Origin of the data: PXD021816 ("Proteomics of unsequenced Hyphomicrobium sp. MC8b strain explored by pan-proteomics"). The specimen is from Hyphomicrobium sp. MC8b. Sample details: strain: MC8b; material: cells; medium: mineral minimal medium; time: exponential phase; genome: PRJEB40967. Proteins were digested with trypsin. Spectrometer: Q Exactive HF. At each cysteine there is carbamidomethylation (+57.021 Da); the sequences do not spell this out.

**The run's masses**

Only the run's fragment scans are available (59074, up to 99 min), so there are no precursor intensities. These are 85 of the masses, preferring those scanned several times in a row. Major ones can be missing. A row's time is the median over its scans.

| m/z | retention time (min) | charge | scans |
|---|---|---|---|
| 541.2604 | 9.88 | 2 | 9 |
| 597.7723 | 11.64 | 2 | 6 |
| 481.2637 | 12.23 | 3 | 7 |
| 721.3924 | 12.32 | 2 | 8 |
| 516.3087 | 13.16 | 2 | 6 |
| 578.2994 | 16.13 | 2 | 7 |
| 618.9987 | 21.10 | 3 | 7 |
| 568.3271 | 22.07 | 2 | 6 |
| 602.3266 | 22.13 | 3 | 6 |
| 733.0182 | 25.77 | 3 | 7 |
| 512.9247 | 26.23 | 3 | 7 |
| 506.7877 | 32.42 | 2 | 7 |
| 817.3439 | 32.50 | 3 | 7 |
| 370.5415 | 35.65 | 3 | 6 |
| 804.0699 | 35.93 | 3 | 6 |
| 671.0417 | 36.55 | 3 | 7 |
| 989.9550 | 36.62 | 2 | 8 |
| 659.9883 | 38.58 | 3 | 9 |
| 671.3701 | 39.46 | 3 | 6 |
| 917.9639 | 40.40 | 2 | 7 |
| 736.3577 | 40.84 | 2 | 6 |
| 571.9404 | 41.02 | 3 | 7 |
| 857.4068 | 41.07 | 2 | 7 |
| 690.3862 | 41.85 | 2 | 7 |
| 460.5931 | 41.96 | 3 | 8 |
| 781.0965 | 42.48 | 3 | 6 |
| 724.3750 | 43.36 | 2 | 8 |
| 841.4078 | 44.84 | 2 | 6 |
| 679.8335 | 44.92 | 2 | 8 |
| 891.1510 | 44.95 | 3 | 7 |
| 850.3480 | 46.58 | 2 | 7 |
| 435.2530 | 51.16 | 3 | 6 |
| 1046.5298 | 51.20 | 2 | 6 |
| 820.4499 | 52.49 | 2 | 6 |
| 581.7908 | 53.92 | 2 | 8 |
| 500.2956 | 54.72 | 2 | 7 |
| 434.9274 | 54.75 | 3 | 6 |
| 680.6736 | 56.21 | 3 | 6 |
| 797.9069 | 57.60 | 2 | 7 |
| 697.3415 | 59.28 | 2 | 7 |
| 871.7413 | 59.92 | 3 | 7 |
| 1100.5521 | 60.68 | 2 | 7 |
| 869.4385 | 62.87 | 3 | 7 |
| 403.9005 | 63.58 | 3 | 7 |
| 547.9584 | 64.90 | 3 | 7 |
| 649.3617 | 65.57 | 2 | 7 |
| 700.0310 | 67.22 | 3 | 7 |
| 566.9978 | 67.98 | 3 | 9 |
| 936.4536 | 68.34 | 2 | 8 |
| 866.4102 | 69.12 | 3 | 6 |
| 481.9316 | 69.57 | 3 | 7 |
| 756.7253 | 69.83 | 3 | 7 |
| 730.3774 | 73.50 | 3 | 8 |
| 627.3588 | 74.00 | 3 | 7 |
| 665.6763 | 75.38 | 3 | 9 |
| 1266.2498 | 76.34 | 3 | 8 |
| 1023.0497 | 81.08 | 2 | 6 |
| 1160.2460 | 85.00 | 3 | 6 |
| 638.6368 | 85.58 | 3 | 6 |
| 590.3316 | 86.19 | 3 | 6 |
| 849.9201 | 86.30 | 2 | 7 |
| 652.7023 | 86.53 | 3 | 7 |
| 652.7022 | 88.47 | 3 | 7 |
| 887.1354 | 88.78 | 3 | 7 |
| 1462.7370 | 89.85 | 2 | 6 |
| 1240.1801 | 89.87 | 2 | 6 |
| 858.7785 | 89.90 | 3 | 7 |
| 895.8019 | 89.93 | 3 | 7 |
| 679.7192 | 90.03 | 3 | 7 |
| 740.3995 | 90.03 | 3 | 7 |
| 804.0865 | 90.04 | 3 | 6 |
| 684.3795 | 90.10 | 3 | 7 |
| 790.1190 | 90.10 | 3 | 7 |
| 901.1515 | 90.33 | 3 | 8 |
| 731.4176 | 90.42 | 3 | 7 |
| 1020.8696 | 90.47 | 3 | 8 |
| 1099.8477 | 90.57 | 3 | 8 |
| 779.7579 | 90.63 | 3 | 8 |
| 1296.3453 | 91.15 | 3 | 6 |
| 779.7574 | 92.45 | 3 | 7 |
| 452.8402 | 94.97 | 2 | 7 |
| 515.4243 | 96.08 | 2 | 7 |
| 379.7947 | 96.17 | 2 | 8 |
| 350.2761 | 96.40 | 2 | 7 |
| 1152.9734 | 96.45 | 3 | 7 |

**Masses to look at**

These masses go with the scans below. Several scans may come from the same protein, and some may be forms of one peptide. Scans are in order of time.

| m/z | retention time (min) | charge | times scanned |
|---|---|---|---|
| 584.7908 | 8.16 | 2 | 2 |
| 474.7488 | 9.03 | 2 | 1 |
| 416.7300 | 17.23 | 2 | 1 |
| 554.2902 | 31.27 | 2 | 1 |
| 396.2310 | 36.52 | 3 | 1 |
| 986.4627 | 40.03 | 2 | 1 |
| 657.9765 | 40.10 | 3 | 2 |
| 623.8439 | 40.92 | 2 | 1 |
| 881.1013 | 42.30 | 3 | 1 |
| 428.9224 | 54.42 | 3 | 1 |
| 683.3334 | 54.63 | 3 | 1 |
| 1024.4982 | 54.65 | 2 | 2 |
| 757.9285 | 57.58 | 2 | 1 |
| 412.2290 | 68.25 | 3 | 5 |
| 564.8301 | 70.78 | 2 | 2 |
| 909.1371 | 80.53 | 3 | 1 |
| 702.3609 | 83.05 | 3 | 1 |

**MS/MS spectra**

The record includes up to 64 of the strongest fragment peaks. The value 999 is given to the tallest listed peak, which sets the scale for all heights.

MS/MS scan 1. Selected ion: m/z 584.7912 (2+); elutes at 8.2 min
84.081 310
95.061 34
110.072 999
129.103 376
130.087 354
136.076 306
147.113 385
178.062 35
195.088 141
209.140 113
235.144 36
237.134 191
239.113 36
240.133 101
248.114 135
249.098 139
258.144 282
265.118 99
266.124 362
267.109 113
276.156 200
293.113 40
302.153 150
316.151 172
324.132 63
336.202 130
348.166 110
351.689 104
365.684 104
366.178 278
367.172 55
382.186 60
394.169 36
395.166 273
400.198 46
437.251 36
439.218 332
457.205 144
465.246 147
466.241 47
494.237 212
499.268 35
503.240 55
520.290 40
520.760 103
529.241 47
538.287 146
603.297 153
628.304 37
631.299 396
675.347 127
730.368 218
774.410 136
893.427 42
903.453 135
Top candidate: not identified

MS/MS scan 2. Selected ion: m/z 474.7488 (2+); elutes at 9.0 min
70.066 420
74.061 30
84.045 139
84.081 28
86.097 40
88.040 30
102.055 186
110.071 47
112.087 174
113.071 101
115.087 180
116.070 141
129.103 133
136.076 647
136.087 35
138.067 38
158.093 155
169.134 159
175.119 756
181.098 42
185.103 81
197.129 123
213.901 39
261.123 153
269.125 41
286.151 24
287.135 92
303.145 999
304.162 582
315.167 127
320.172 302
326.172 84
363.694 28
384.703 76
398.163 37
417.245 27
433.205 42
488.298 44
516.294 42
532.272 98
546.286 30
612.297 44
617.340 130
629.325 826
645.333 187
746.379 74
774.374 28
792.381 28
Top candidate: YRPVEER (98%)
Labelled peaks:
* 175.119 = y1
* 304.162 = y2
* 433.205 = y3
* 532.272 = y4
* 629.325 = y5
* 315.167 = y5++
* 320.172 = b2
* 516.294 = b4
* 645.333 = b5
* 774.374 = b6
* 158.093 = y1-NH3
* 286.151 = y2-H2O
* 287.135 = y2-NH3
* 612.297 = y5-NH3
* 384.703 = y6-NH3++
* 303.145 = b2-NH3
* 488.298 = a4
* 617.340 = a5
* 746.379 = a6
* 169.134 = int(PV-CO)
* 197.129 = int(PV)
* 326.172 = int(PVE)
* 70.066 = imm(P)
* 84.045 = imm(E-H2O)
* 102.055 = imm(E)
* 112.087 = imm(R-NH3)
* 136.076 = imm(Y)

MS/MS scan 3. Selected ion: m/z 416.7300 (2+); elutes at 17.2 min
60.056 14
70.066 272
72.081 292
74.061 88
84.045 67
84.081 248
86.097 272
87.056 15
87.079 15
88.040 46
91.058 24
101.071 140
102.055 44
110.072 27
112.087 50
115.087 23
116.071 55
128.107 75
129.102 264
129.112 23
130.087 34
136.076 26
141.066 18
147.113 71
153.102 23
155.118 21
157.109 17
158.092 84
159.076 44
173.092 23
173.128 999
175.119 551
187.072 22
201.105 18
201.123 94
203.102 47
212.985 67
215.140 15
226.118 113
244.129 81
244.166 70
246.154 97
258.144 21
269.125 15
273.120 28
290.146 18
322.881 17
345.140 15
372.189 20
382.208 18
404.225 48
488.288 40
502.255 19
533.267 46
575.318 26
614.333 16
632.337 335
Top candidate: TVGSVVDR (95%)
Labelled peaks:
* 175.119 = y1
* 290.146 = y2
* 488.288 = y4
* 575.318 = y5
* 632.337 = y6
* 201.123 = b2
* 258.144 = b3
* 157.109 = y1-H2O
* 158.092 = y1-NH3
* 273.120 = y2-NH3
* 372.189 = y3-NH3
* 614.333 = y6-H2O
* 74.061 = a1
* 173.128 = a2
* 226.118 = int(VGS-H2O)
* 244.129 = int(VGS)
* 72.081 = imm(V)
* 88.040 = imm(D)
* 112.087 = imm(R-NH3)
* 129.112 = imm(R)

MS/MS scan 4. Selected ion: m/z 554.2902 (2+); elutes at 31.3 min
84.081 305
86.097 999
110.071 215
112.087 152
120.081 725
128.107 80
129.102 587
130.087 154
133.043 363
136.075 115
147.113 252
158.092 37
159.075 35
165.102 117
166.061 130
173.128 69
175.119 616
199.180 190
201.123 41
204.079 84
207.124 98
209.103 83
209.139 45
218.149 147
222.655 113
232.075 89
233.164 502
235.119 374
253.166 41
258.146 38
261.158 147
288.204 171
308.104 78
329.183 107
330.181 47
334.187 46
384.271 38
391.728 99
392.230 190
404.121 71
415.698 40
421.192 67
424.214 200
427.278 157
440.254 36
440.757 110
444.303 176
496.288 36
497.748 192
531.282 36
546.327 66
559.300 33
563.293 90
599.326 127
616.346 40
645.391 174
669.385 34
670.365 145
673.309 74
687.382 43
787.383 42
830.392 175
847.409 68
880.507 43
Top candidate: LFCAGDIRR (90%)
Labelled peaks:
* 175.119 = y1
* 444.303 = y3
* 616.346 = y5
* 687.382 = y6
* 847.409 = y7
* 424.214 = y7++
* 497.748 = y8++
* 261.158 = b2
* 421.192 = b3
* 158.092 = y1-NH3
* 427.278 = y3-NH3
* 599.326 = y5-NH3
* 669.385 = y6-H2O
* 670.365 = y6-NH3
* 830.392 = y7-NH3
* 415.698 = y7-NH3++
* 233.164 = a2
* 204.079 = int(CA-CO)
* 232.075 = int(CA)
* 308.104 = int(FC)
* 404.121 = int(CAGD)
* 86.097 = imm(L/I)
* 112.087 = imm(R-NH3)
* 120.081 = imm(F)
* 133.043 = imm(C(cam))

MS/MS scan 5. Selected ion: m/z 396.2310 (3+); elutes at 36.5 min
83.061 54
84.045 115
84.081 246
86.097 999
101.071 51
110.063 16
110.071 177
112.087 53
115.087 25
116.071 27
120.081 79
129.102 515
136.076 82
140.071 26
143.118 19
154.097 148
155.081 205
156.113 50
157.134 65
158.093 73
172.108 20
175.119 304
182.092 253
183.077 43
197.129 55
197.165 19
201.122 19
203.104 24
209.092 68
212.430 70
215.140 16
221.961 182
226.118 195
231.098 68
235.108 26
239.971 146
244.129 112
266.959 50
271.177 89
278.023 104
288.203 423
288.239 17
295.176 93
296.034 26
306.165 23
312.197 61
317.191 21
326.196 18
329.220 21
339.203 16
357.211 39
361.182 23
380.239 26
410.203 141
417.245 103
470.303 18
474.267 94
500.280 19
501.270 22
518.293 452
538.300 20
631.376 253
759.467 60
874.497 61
Top candidate: QAIDKITELR (99%)
Labelled peaks:
* 175.119 = y1
* 288.203 = y2
* 417.245 = y3
* 518.293 = y4
* 631.376 = y5
* 759.467 = y6
* 380.239 = y6++
* 874.497 = y7
* 158.093 = y1-NH3
* 271.177 = y2-NH3
* 500.280 = y4-H2O
* 501.270 = y4-NH3
* 182.092 = b2-H2O
* 183.077 = b2-NH3
* 295.176 = b3-H2O
* 410.203 = b4-H2O
* 538.300 = b5-H2O
* 326.196 = b6-H2O++
* 101.071 = a1
* 172.108 = a2
* 197.129 = int(IT-H2O)
* 203.104 = int(TE-CO)
* 215.140 = int(IT)
* 231.098 = int(TE)
* 244.129 = int(DK)
* 357.211 = int(IDK)
* 84.045 = imm(E-H2O)
* 84.081 = imm(K-NH3)
* 86.097 = imm(L/I)
* 112.087 = imm(R-NH3)

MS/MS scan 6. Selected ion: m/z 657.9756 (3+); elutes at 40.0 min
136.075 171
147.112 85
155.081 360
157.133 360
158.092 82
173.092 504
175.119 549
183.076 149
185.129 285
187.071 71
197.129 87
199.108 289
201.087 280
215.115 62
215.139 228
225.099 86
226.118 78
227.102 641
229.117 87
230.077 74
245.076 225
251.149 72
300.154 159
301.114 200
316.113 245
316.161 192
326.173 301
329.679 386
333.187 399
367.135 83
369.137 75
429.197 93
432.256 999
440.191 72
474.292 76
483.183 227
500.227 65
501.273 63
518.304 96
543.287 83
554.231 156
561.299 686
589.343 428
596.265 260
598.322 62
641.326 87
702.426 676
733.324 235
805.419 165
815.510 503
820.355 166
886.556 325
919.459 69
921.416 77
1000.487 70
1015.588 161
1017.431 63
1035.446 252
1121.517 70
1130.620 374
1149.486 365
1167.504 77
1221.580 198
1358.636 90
Top candidate: unknown

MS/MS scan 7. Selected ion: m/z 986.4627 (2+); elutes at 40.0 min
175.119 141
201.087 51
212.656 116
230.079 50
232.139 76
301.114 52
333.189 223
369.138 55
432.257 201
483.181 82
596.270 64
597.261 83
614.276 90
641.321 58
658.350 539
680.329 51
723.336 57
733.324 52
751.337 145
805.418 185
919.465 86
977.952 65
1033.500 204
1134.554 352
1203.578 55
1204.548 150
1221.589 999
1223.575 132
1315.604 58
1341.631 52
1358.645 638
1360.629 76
Top candidate: unknown

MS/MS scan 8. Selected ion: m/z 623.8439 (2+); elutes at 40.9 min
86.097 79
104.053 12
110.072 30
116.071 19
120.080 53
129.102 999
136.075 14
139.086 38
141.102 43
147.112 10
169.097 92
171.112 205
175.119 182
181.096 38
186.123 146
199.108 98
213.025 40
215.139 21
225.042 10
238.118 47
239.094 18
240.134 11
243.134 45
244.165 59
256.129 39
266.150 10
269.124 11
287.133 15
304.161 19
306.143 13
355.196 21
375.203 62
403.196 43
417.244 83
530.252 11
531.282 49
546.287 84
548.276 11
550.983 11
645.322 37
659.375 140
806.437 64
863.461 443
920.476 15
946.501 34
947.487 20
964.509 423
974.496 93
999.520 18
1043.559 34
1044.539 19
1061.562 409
Top candidate: unknown

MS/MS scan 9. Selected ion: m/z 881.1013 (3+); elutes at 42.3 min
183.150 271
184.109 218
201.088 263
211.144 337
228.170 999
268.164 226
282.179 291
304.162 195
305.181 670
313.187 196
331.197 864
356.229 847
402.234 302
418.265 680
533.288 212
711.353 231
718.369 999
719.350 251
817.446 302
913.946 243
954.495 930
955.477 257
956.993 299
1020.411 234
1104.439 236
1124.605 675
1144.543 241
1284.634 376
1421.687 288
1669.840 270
Top candidate: VKQMEAEGVTFHCGIHVGQDLSAK (99%)
Labelled peaks:
* 305.181 = y3
* 418.265 = y4
* 533.288 = y5
* 718.369 = y7
* 817.446 = y8
* 954.495 = y9
* 1124.605 = y11
* 1284.634 = y12
* 1421.687 = y13
* 711.353 = y13++
* 228.170 = b2
* 356.229 = b3
* 211.144 = b2-NH3
* 201.088 = int(EA)

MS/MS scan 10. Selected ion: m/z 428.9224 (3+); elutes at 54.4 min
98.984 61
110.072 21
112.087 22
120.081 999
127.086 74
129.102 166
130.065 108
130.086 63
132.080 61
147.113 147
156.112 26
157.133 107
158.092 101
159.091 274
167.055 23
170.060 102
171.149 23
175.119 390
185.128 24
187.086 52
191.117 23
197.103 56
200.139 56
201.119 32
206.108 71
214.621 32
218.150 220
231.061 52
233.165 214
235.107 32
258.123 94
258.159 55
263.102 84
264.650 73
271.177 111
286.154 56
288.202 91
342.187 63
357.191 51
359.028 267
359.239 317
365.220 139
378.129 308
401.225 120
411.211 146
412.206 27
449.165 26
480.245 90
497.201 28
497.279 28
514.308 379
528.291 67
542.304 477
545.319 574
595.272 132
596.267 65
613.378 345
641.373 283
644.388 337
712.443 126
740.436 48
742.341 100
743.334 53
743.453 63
Top candidate: RGQSLVVWAIR (99%)
Labelled peaks:
* 175.119 = y1
* 288.202 = y2
* 359.239 = y3
* 545.319 = y4
* 644.388 = y5
* 743.453 = y6
* 342.187 = b3
* 542.304 = b5
* 641.373 = b6
* 740.436 = b7
* 158.092 = y1-NH3
* 271.177 = y2-NH3
* 528.291 = y4-NH3
* 264.650 = y4-NH3++
* 197.103 = b2-NH3
* 411.211 = b4-H2O
* 206.108 = b4-H2O++
* 514.308 = a5
* 613.378 = a6
* 712.443 = a7
* 157.133 = int(AI-CO)
* 185.128 = int(AI)
* 258.123 = int(WA)
* 258.159 = int(VW-CO)
* 286.154 = int(VW)
* 357.191 = int(VWA)
* 112.087 = imm(R-NH3)
* 159.091 = imm(W)

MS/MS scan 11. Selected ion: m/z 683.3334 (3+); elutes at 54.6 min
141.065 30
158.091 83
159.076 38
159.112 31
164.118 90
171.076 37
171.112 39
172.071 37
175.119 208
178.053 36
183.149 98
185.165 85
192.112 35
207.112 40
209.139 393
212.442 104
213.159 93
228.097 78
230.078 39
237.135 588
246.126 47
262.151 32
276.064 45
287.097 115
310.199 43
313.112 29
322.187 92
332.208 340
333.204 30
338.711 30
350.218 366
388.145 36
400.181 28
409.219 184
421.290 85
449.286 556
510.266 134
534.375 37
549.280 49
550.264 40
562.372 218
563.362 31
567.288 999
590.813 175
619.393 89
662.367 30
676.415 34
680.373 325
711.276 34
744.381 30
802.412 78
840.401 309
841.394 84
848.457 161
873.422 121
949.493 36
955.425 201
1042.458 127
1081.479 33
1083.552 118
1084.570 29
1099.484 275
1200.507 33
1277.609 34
Top candidate: HVIVIGGGDTGSDCIGTSFR (99%)
Labelled peaks:
* 175.119 = y1
* 322.187 = y2
* 409.219 = y3
* 510.266 = y4
* 567.288 = y5
* 680.373 = y6
* 840.401 = y7
* 955.425 = y8
* 1042.458 = y9
* 1099.484 = y10
* 237.135 = b2
* 350.218 = b3
* 449.286 = b4
* 562.372 = b5
* 619.393 = b6
* 310.199 = b6++
* 676.415 = b7
* 338.711 = b7++
* 848.457 = b9
* 158.091 = y1-NH3
* 549.280 = y5-H2O
* 550.264 = y5-NH3
* 662.367 = y6-H2O
* 1081.479 = y10-H2O
* 332.208 = b3-H2O
* 209.139 = a2
* 421.290 = a4
* 534.375 = a5
* 141.065 = int(TG-H2O)
* 159.076 = int(TG)
* 171.112 = int(IG)
* 172.071 = int(GGG)
* 185.165 = int(VI-CO)
* 213.159 = int(VI)
* 230.078 = int(GGD)
* 276.064 = int(DC)
* 287.097 = int(GGGD)

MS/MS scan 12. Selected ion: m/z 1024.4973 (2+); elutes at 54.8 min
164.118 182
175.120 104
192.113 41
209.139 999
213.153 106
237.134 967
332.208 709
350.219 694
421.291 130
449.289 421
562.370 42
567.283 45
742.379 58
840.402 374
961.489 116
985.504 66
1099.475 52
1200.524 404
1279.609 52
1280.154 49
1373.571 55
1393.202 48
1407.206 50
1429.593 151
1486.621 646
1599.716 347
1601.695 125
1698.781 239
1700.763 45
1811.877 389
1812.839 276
The same neutral mass as scan 11, at another charge and at about the same time. Recurring here: that scan's b2, b3, b4, b5, y1, y5, y7 and y10.
Top candidate: HVIVIGGGDTGSDCIGTSFR (99%)
Labelled peaks:
* 175.120 = y1
* 567.283 = y5
* 840.402 = y7
* 1099.475 = y10
* 1200.524 = y11
* 1429.593 = y14
* 1486.621 = y15
* 1599.716 = y16
* 1698.781 = y17
* 1811.877 = y18
* 237.134 = b2
* 350.219 = b3
* 449.289 = b4
* 562.370 = b5
* 332.208 = b3-H2O
* 209.139 = a2
* 421.291 = a4

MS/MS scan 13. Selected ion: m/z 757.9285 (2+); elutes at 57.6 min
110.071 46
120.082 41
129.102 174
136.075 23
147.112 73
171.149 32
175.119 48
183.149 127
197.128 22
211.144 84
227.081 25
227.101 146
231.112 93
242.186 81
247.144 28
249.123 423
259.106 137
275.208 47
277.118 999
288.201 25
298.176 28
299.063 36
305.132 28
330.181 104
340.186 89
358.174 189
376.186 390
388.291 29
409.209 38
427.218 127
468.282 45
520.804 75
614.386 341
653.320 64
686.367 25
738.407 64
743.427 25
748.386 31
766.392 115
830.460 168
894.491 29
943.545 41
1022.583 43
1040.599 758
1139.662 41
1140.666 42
Top candidate: EFVVPLTEPEVKK (99%)
Labelled peaks:
* 147.112 = y1
* 275.208 = y2
* 830.460 = y7
* 943.545 = y8
* 1040.599 = y9
* 520.804 = y9++
* 1139.662 = y10
* 277.118 = b2
* 376.186 = b3
* 129.102 = y1-H2O
* 1022.583 = y9-H2O
* 259.106 = b2-H2O
* 358.174 = b3-H2O
* 249.123 = a2
* 183.149 = int(PL-CO)
* 197.128 = int(VP)
* 211.144 = int(PL)
* 227.101 = int(EP)
* 247.144 = int(FV)
* 120.082 = imm(F)
* 1140.666 = y10 iso1

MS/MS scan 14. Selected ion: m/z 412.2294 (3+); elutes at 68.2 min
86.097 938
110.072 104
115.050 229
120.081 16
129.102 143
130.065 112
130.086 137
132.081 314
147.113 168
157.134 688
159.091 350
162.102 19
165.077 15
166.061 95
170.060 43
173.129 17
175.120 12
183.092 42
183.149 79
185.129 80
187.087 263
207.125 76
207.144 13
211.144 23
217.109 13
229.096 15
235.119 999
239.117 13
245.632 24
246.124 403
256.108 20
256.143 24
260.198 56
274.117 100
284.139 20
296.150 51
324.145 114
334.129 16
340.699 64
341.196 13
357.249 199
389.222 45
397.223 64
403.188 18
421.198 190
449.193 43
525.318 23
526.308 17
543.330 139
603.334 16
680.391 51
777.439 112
Top candidate: ALSWPHWPLK (99%)
Labelled peaks:
* 147.113 = y1
* 260.198 = y2
* 357.249 = y3
* 543.330 = y4
* 680.391 = y5
* 340.699 = y5++
* 777.439 = y6
* 389.222 = y6++
* 185.129 = b2
* 129.102 = y1-H2O
* 130.086 = y1-NH3
* 525.318 = y4-H2O
* 526.308 = y4-NH3
* 157.134 = a2
* 183.149 = int(PL-CO)
* 207.125 = int(PH-CO)
* 211.144 = int(PL)
* 235.119 = int(PH)
* 246.124 = int(SW-CO)
* 256.108 = int(SW-H2O)
* 256.143 = int(WP-CO)
* 274.117 = int(SW)
* 284.139 = int(WP)
* 296.150 = int(HW-CO)
* 324.145 = int(HW)
* 397.223 = int(WPL)
* 421.198 = int(WPH)
* 86.097 = imm(L/I)
* 110.072 = imm(H)
* 159.091 = imm(W)

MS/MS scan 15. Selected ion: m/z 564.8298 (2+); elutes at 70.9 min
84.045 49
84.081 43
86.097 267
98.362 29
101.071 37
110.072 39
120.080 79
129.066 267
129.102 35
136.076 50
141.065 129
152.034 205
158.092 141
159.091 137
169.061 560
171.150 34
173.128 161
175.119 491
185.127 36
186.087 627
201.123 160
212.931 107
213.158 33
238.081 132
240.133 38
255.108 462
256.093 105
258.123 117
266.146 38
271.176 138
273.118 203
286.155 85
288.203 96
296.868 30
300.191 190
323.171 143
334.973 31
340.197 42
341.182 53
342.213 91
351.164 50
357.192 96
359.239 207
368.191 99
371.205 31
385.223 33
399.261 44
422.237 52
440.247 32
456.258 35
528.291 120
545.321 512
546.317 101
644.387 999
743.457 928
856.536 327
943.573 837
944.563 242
Against scan 10, the neutral mass is about 156.10 Da lighter. Recurring here: that scan's y1, y2, y3, y4, y5 and y6. Shifted by that mass: scan 10's b3 to 186.087 (b2 here).
Top candidate: GQSLVVWAIR (99%)
Labelled peaks:
* 175.119 = y1
* 288.203 = y2
* 359.239 = y3
* 545.321 = y4
* 644.387 = y5
* 743.457 = y6
* 856.536 = y7
* 943.573 = y8
* 186.087 = b2
* 273.118 = b3
* 271.176 = y2-NH3
* 342.213 = y3-NH3
* 528.291 = y4-NH3
* 169.061 = b2-NH3
* 255.108 = b3-H2O
* 256.093 = b3-NH3
* 368.191 = b4-H2O
* 158.092 = a2
* 173.128 = int(SL-CO)
* 185.127 = int(AI)
* 201.123 = int(SL)
* 213.158 = int(LV)
* 258.123 = int(WA)
* 286.155 = int(VW)
* 300.191 = int(SLV)
* 357.192 = int(VWA)
* 371.205 = int(WAI)
* 385.223 = int(VVW)
* 399.261 = int(SLVV)
* 456.258 = int(VVWA)
* 84.045 = imm(Q-NH3)
* 86.097 = imm(L/I)
* 101.071 = imm(Q)
* 159.091 = imm(W)

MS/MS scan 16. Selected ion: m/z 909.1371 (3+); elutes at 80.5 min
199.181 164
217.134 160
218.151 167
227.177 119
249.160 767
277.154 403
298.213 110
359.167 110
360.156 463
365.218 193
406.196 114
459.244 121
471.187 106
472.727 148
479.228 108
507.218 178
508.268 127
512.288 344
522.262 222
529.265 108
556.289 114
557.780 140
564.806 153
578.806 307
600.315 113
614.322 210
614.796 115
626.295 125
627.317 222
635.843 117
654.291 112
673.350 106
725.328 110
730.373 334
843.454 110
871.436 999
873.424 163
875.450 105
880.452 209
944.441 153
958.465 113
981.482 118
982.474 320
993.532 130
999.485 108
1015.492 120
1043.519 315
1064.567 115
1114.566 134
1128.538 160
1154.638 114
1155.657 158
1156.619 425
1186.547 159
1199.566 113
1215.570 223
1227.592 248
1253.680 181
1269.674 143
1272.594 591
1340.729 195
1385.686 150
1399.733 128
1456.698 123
Top candidate: YLESKHDAVLIAIGSEQPFDFFAK (99%)
Labelled peaks:
* 218.151 = y2
* 365.218 = y3
* 512.288 = y4
* 627.317 = y5
* 871.436 = y7
* 999.485 = y8
* 1128.538 = y9
* 1215.570 = y10
* 1272.594 = y11
* 1385.686 = y12
* 1456.698 = y13
* 277.154 = b2
* 406.196 = b3
* 873.424 = b7
* 944.441 = b8
* 472.727 = b8++
* 1043.519 = b9
* 522.262 = b9++
* 1156.619 = b10
* 578.806 = b10++
* 1269.674 = b11
* 1340.729 = b12
* 981.482 = y8-H2O
* 982.474 = y8-NH3
* 249.160 = a2
* 199.181 = int(LI-CO)
* 227.177 = int(LI)
* 298.213 = int(LIA)
* 360.156 = int(PFD)
* 654.291 = int(PFDFF)
* 725.328 = int(PFDFFA)

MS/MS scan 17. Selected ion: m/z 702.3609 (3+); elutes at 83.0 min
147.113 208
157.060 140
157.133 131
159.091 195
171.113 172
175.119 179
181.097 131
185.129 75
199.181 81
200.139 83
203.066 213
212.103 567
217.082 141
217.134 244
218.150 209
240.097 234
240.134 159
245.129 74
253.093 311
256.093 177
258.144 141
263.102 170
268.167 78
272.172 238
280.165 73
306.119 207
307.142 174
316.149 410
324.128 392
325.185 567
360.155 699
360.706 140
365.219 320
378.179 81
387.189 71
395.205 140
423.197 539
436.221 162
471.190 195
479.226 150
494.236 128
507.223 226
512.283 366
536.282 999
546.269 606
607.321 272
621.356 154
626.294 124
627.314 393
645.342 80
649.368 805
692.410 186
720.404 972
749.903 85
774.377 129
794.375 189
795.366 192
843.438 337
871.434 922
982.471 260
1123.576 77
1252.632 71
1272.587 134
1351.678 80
Against scan 16, the neutral mass is about 620.33 Da lighter. Recurring here: scan 16's y2, y3, y4, y5, y7 and y11. Moved by the same mass, divided by the ion's charge: scan 16's b7 to 253.093 (b2 here), b9 to 423.197 (b4 here), b9++ to 212.103 (b4++ here), b10 to 536.282 (b5 here), b12 to 720.404 (b7 here).
Top candidate: HDAVLIAIGSEQPFDFFAK (99%)
Labelled peaks:
* 147.113 = y1
* 218.150 = y2
* 365.219 = y3
* 512.283 = y4
* 627.314 = y5
* 774.377 = y6
* 871.434 = y7
* 436.221 = y7++
* 1272.587 = y11
* 253.093 = b2
* 324.128 = b3
* 423.197 = b4
* 212.103 = b4++
* 536.282 = b5
* 649.368 = b6
* 325.185 = b6++
* 720.404 = b7
* 360.706 = b7++
* 200.139 = y2-H2O
* 982.471 = y8-NH3
* 306.119 = b3-H2O
* 395.205 = a4
* 692.410 = a7
* 157.133 = int(IA-CO)
* 171.113 = int(AV)
* 185.129 = int(IA)
* 217.082 = int(SE)
* 217.134 = int(PF-CO)
* 240.134 = int(IGS-H2O)
* 245.129 = int(PF)
* 258.144 = int(IGS)
* 263.102 = int(FD)
* 360.155 = int(PFD)
* 387.189 = int(IGSE)
* 507.223 = int(PFDF)

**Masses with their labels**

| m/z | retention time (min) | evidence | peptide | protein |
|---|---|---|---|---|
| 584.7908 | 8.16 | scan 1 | unknown | - |
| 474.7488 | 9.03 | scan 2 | YRPVEER | a variant or close relative of Glutamate synthase (NADH) small subunit (A0A1I7MWK0) |
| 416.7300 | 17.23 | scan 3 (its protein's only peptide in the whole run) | TVGSVVDR | Acyl carrier protein NodF (A0A1I7NWR5) (rests on one peptide) |
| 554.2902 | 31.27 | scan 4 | LFCAGDIRR | Glutamate synthase (NADH) small subunit (A0A1I7MWK0) |
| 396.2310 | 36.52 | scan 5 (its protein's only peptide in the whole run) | QAIDKITELR | Small-conductance mechanosensitive channel (A0A1I7NH19) (rests on one peptide) |
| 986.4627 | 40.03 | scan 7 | unknown | - |
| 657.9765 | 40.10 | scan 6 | unknown | - |
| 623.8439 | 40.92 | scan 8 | unknown | - |
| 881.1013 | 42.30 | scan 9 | VKQMEAEGVTFHCGIHVGQDLSAK | Glutamate synthase (NADH) small subunit (A0A1I7MWK0) |
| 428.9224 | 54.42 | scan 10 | RGQSLVVWAIR | Glutamate synthase (NADH) small subunit (A0A1I7MWK0) |
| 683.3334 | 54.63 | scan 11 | HVIVIGGGDTGSDCIGTSFR | Glutamate synthase (NADH) small subunit (A0A1I7MWK0) |
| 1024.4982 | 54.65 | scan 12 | HVIVIGGGDTGSDCIGTSFR | Glutamate synthase (NADH) small subunit (A0A1I7MWK0) |
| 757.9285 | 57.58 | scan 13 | EFVVPLTEPEVKK | Glutamate synthase (NADH) small subunit (A0A1I7MWK0) |
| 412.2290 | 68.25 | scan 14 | ALSWPHWPLK | Glutamate synthase (NADH) small subunit (A0A1I7MWK0) |
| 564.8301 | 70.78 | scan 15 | GQSLVVWAIR | Glutamate synthase (NADH) small subunit (A0A1I7MWK0) |
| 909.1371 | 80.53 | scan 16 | YLESKHDAVLIAIGSEQPFDFFAK | Glutamate synthase (NADH) small subunit (A0A1I7MWK0) |
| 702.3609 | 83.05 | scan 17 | HDAVLIAIGSEQPFDFFAK | Glutamate synthase (NADH) small subunit (A0A1I7MWK0) |

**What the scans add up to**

- Scans 2, 4, 9, 10, 11, 12, 13, 14, 15, 16 and 17: 10 peptides of Glutamate synthase (NADH) small subunit (SAMN04488557_0568, A0A1I7MWK0, Hyphomicrobium facile) or of its close relatives.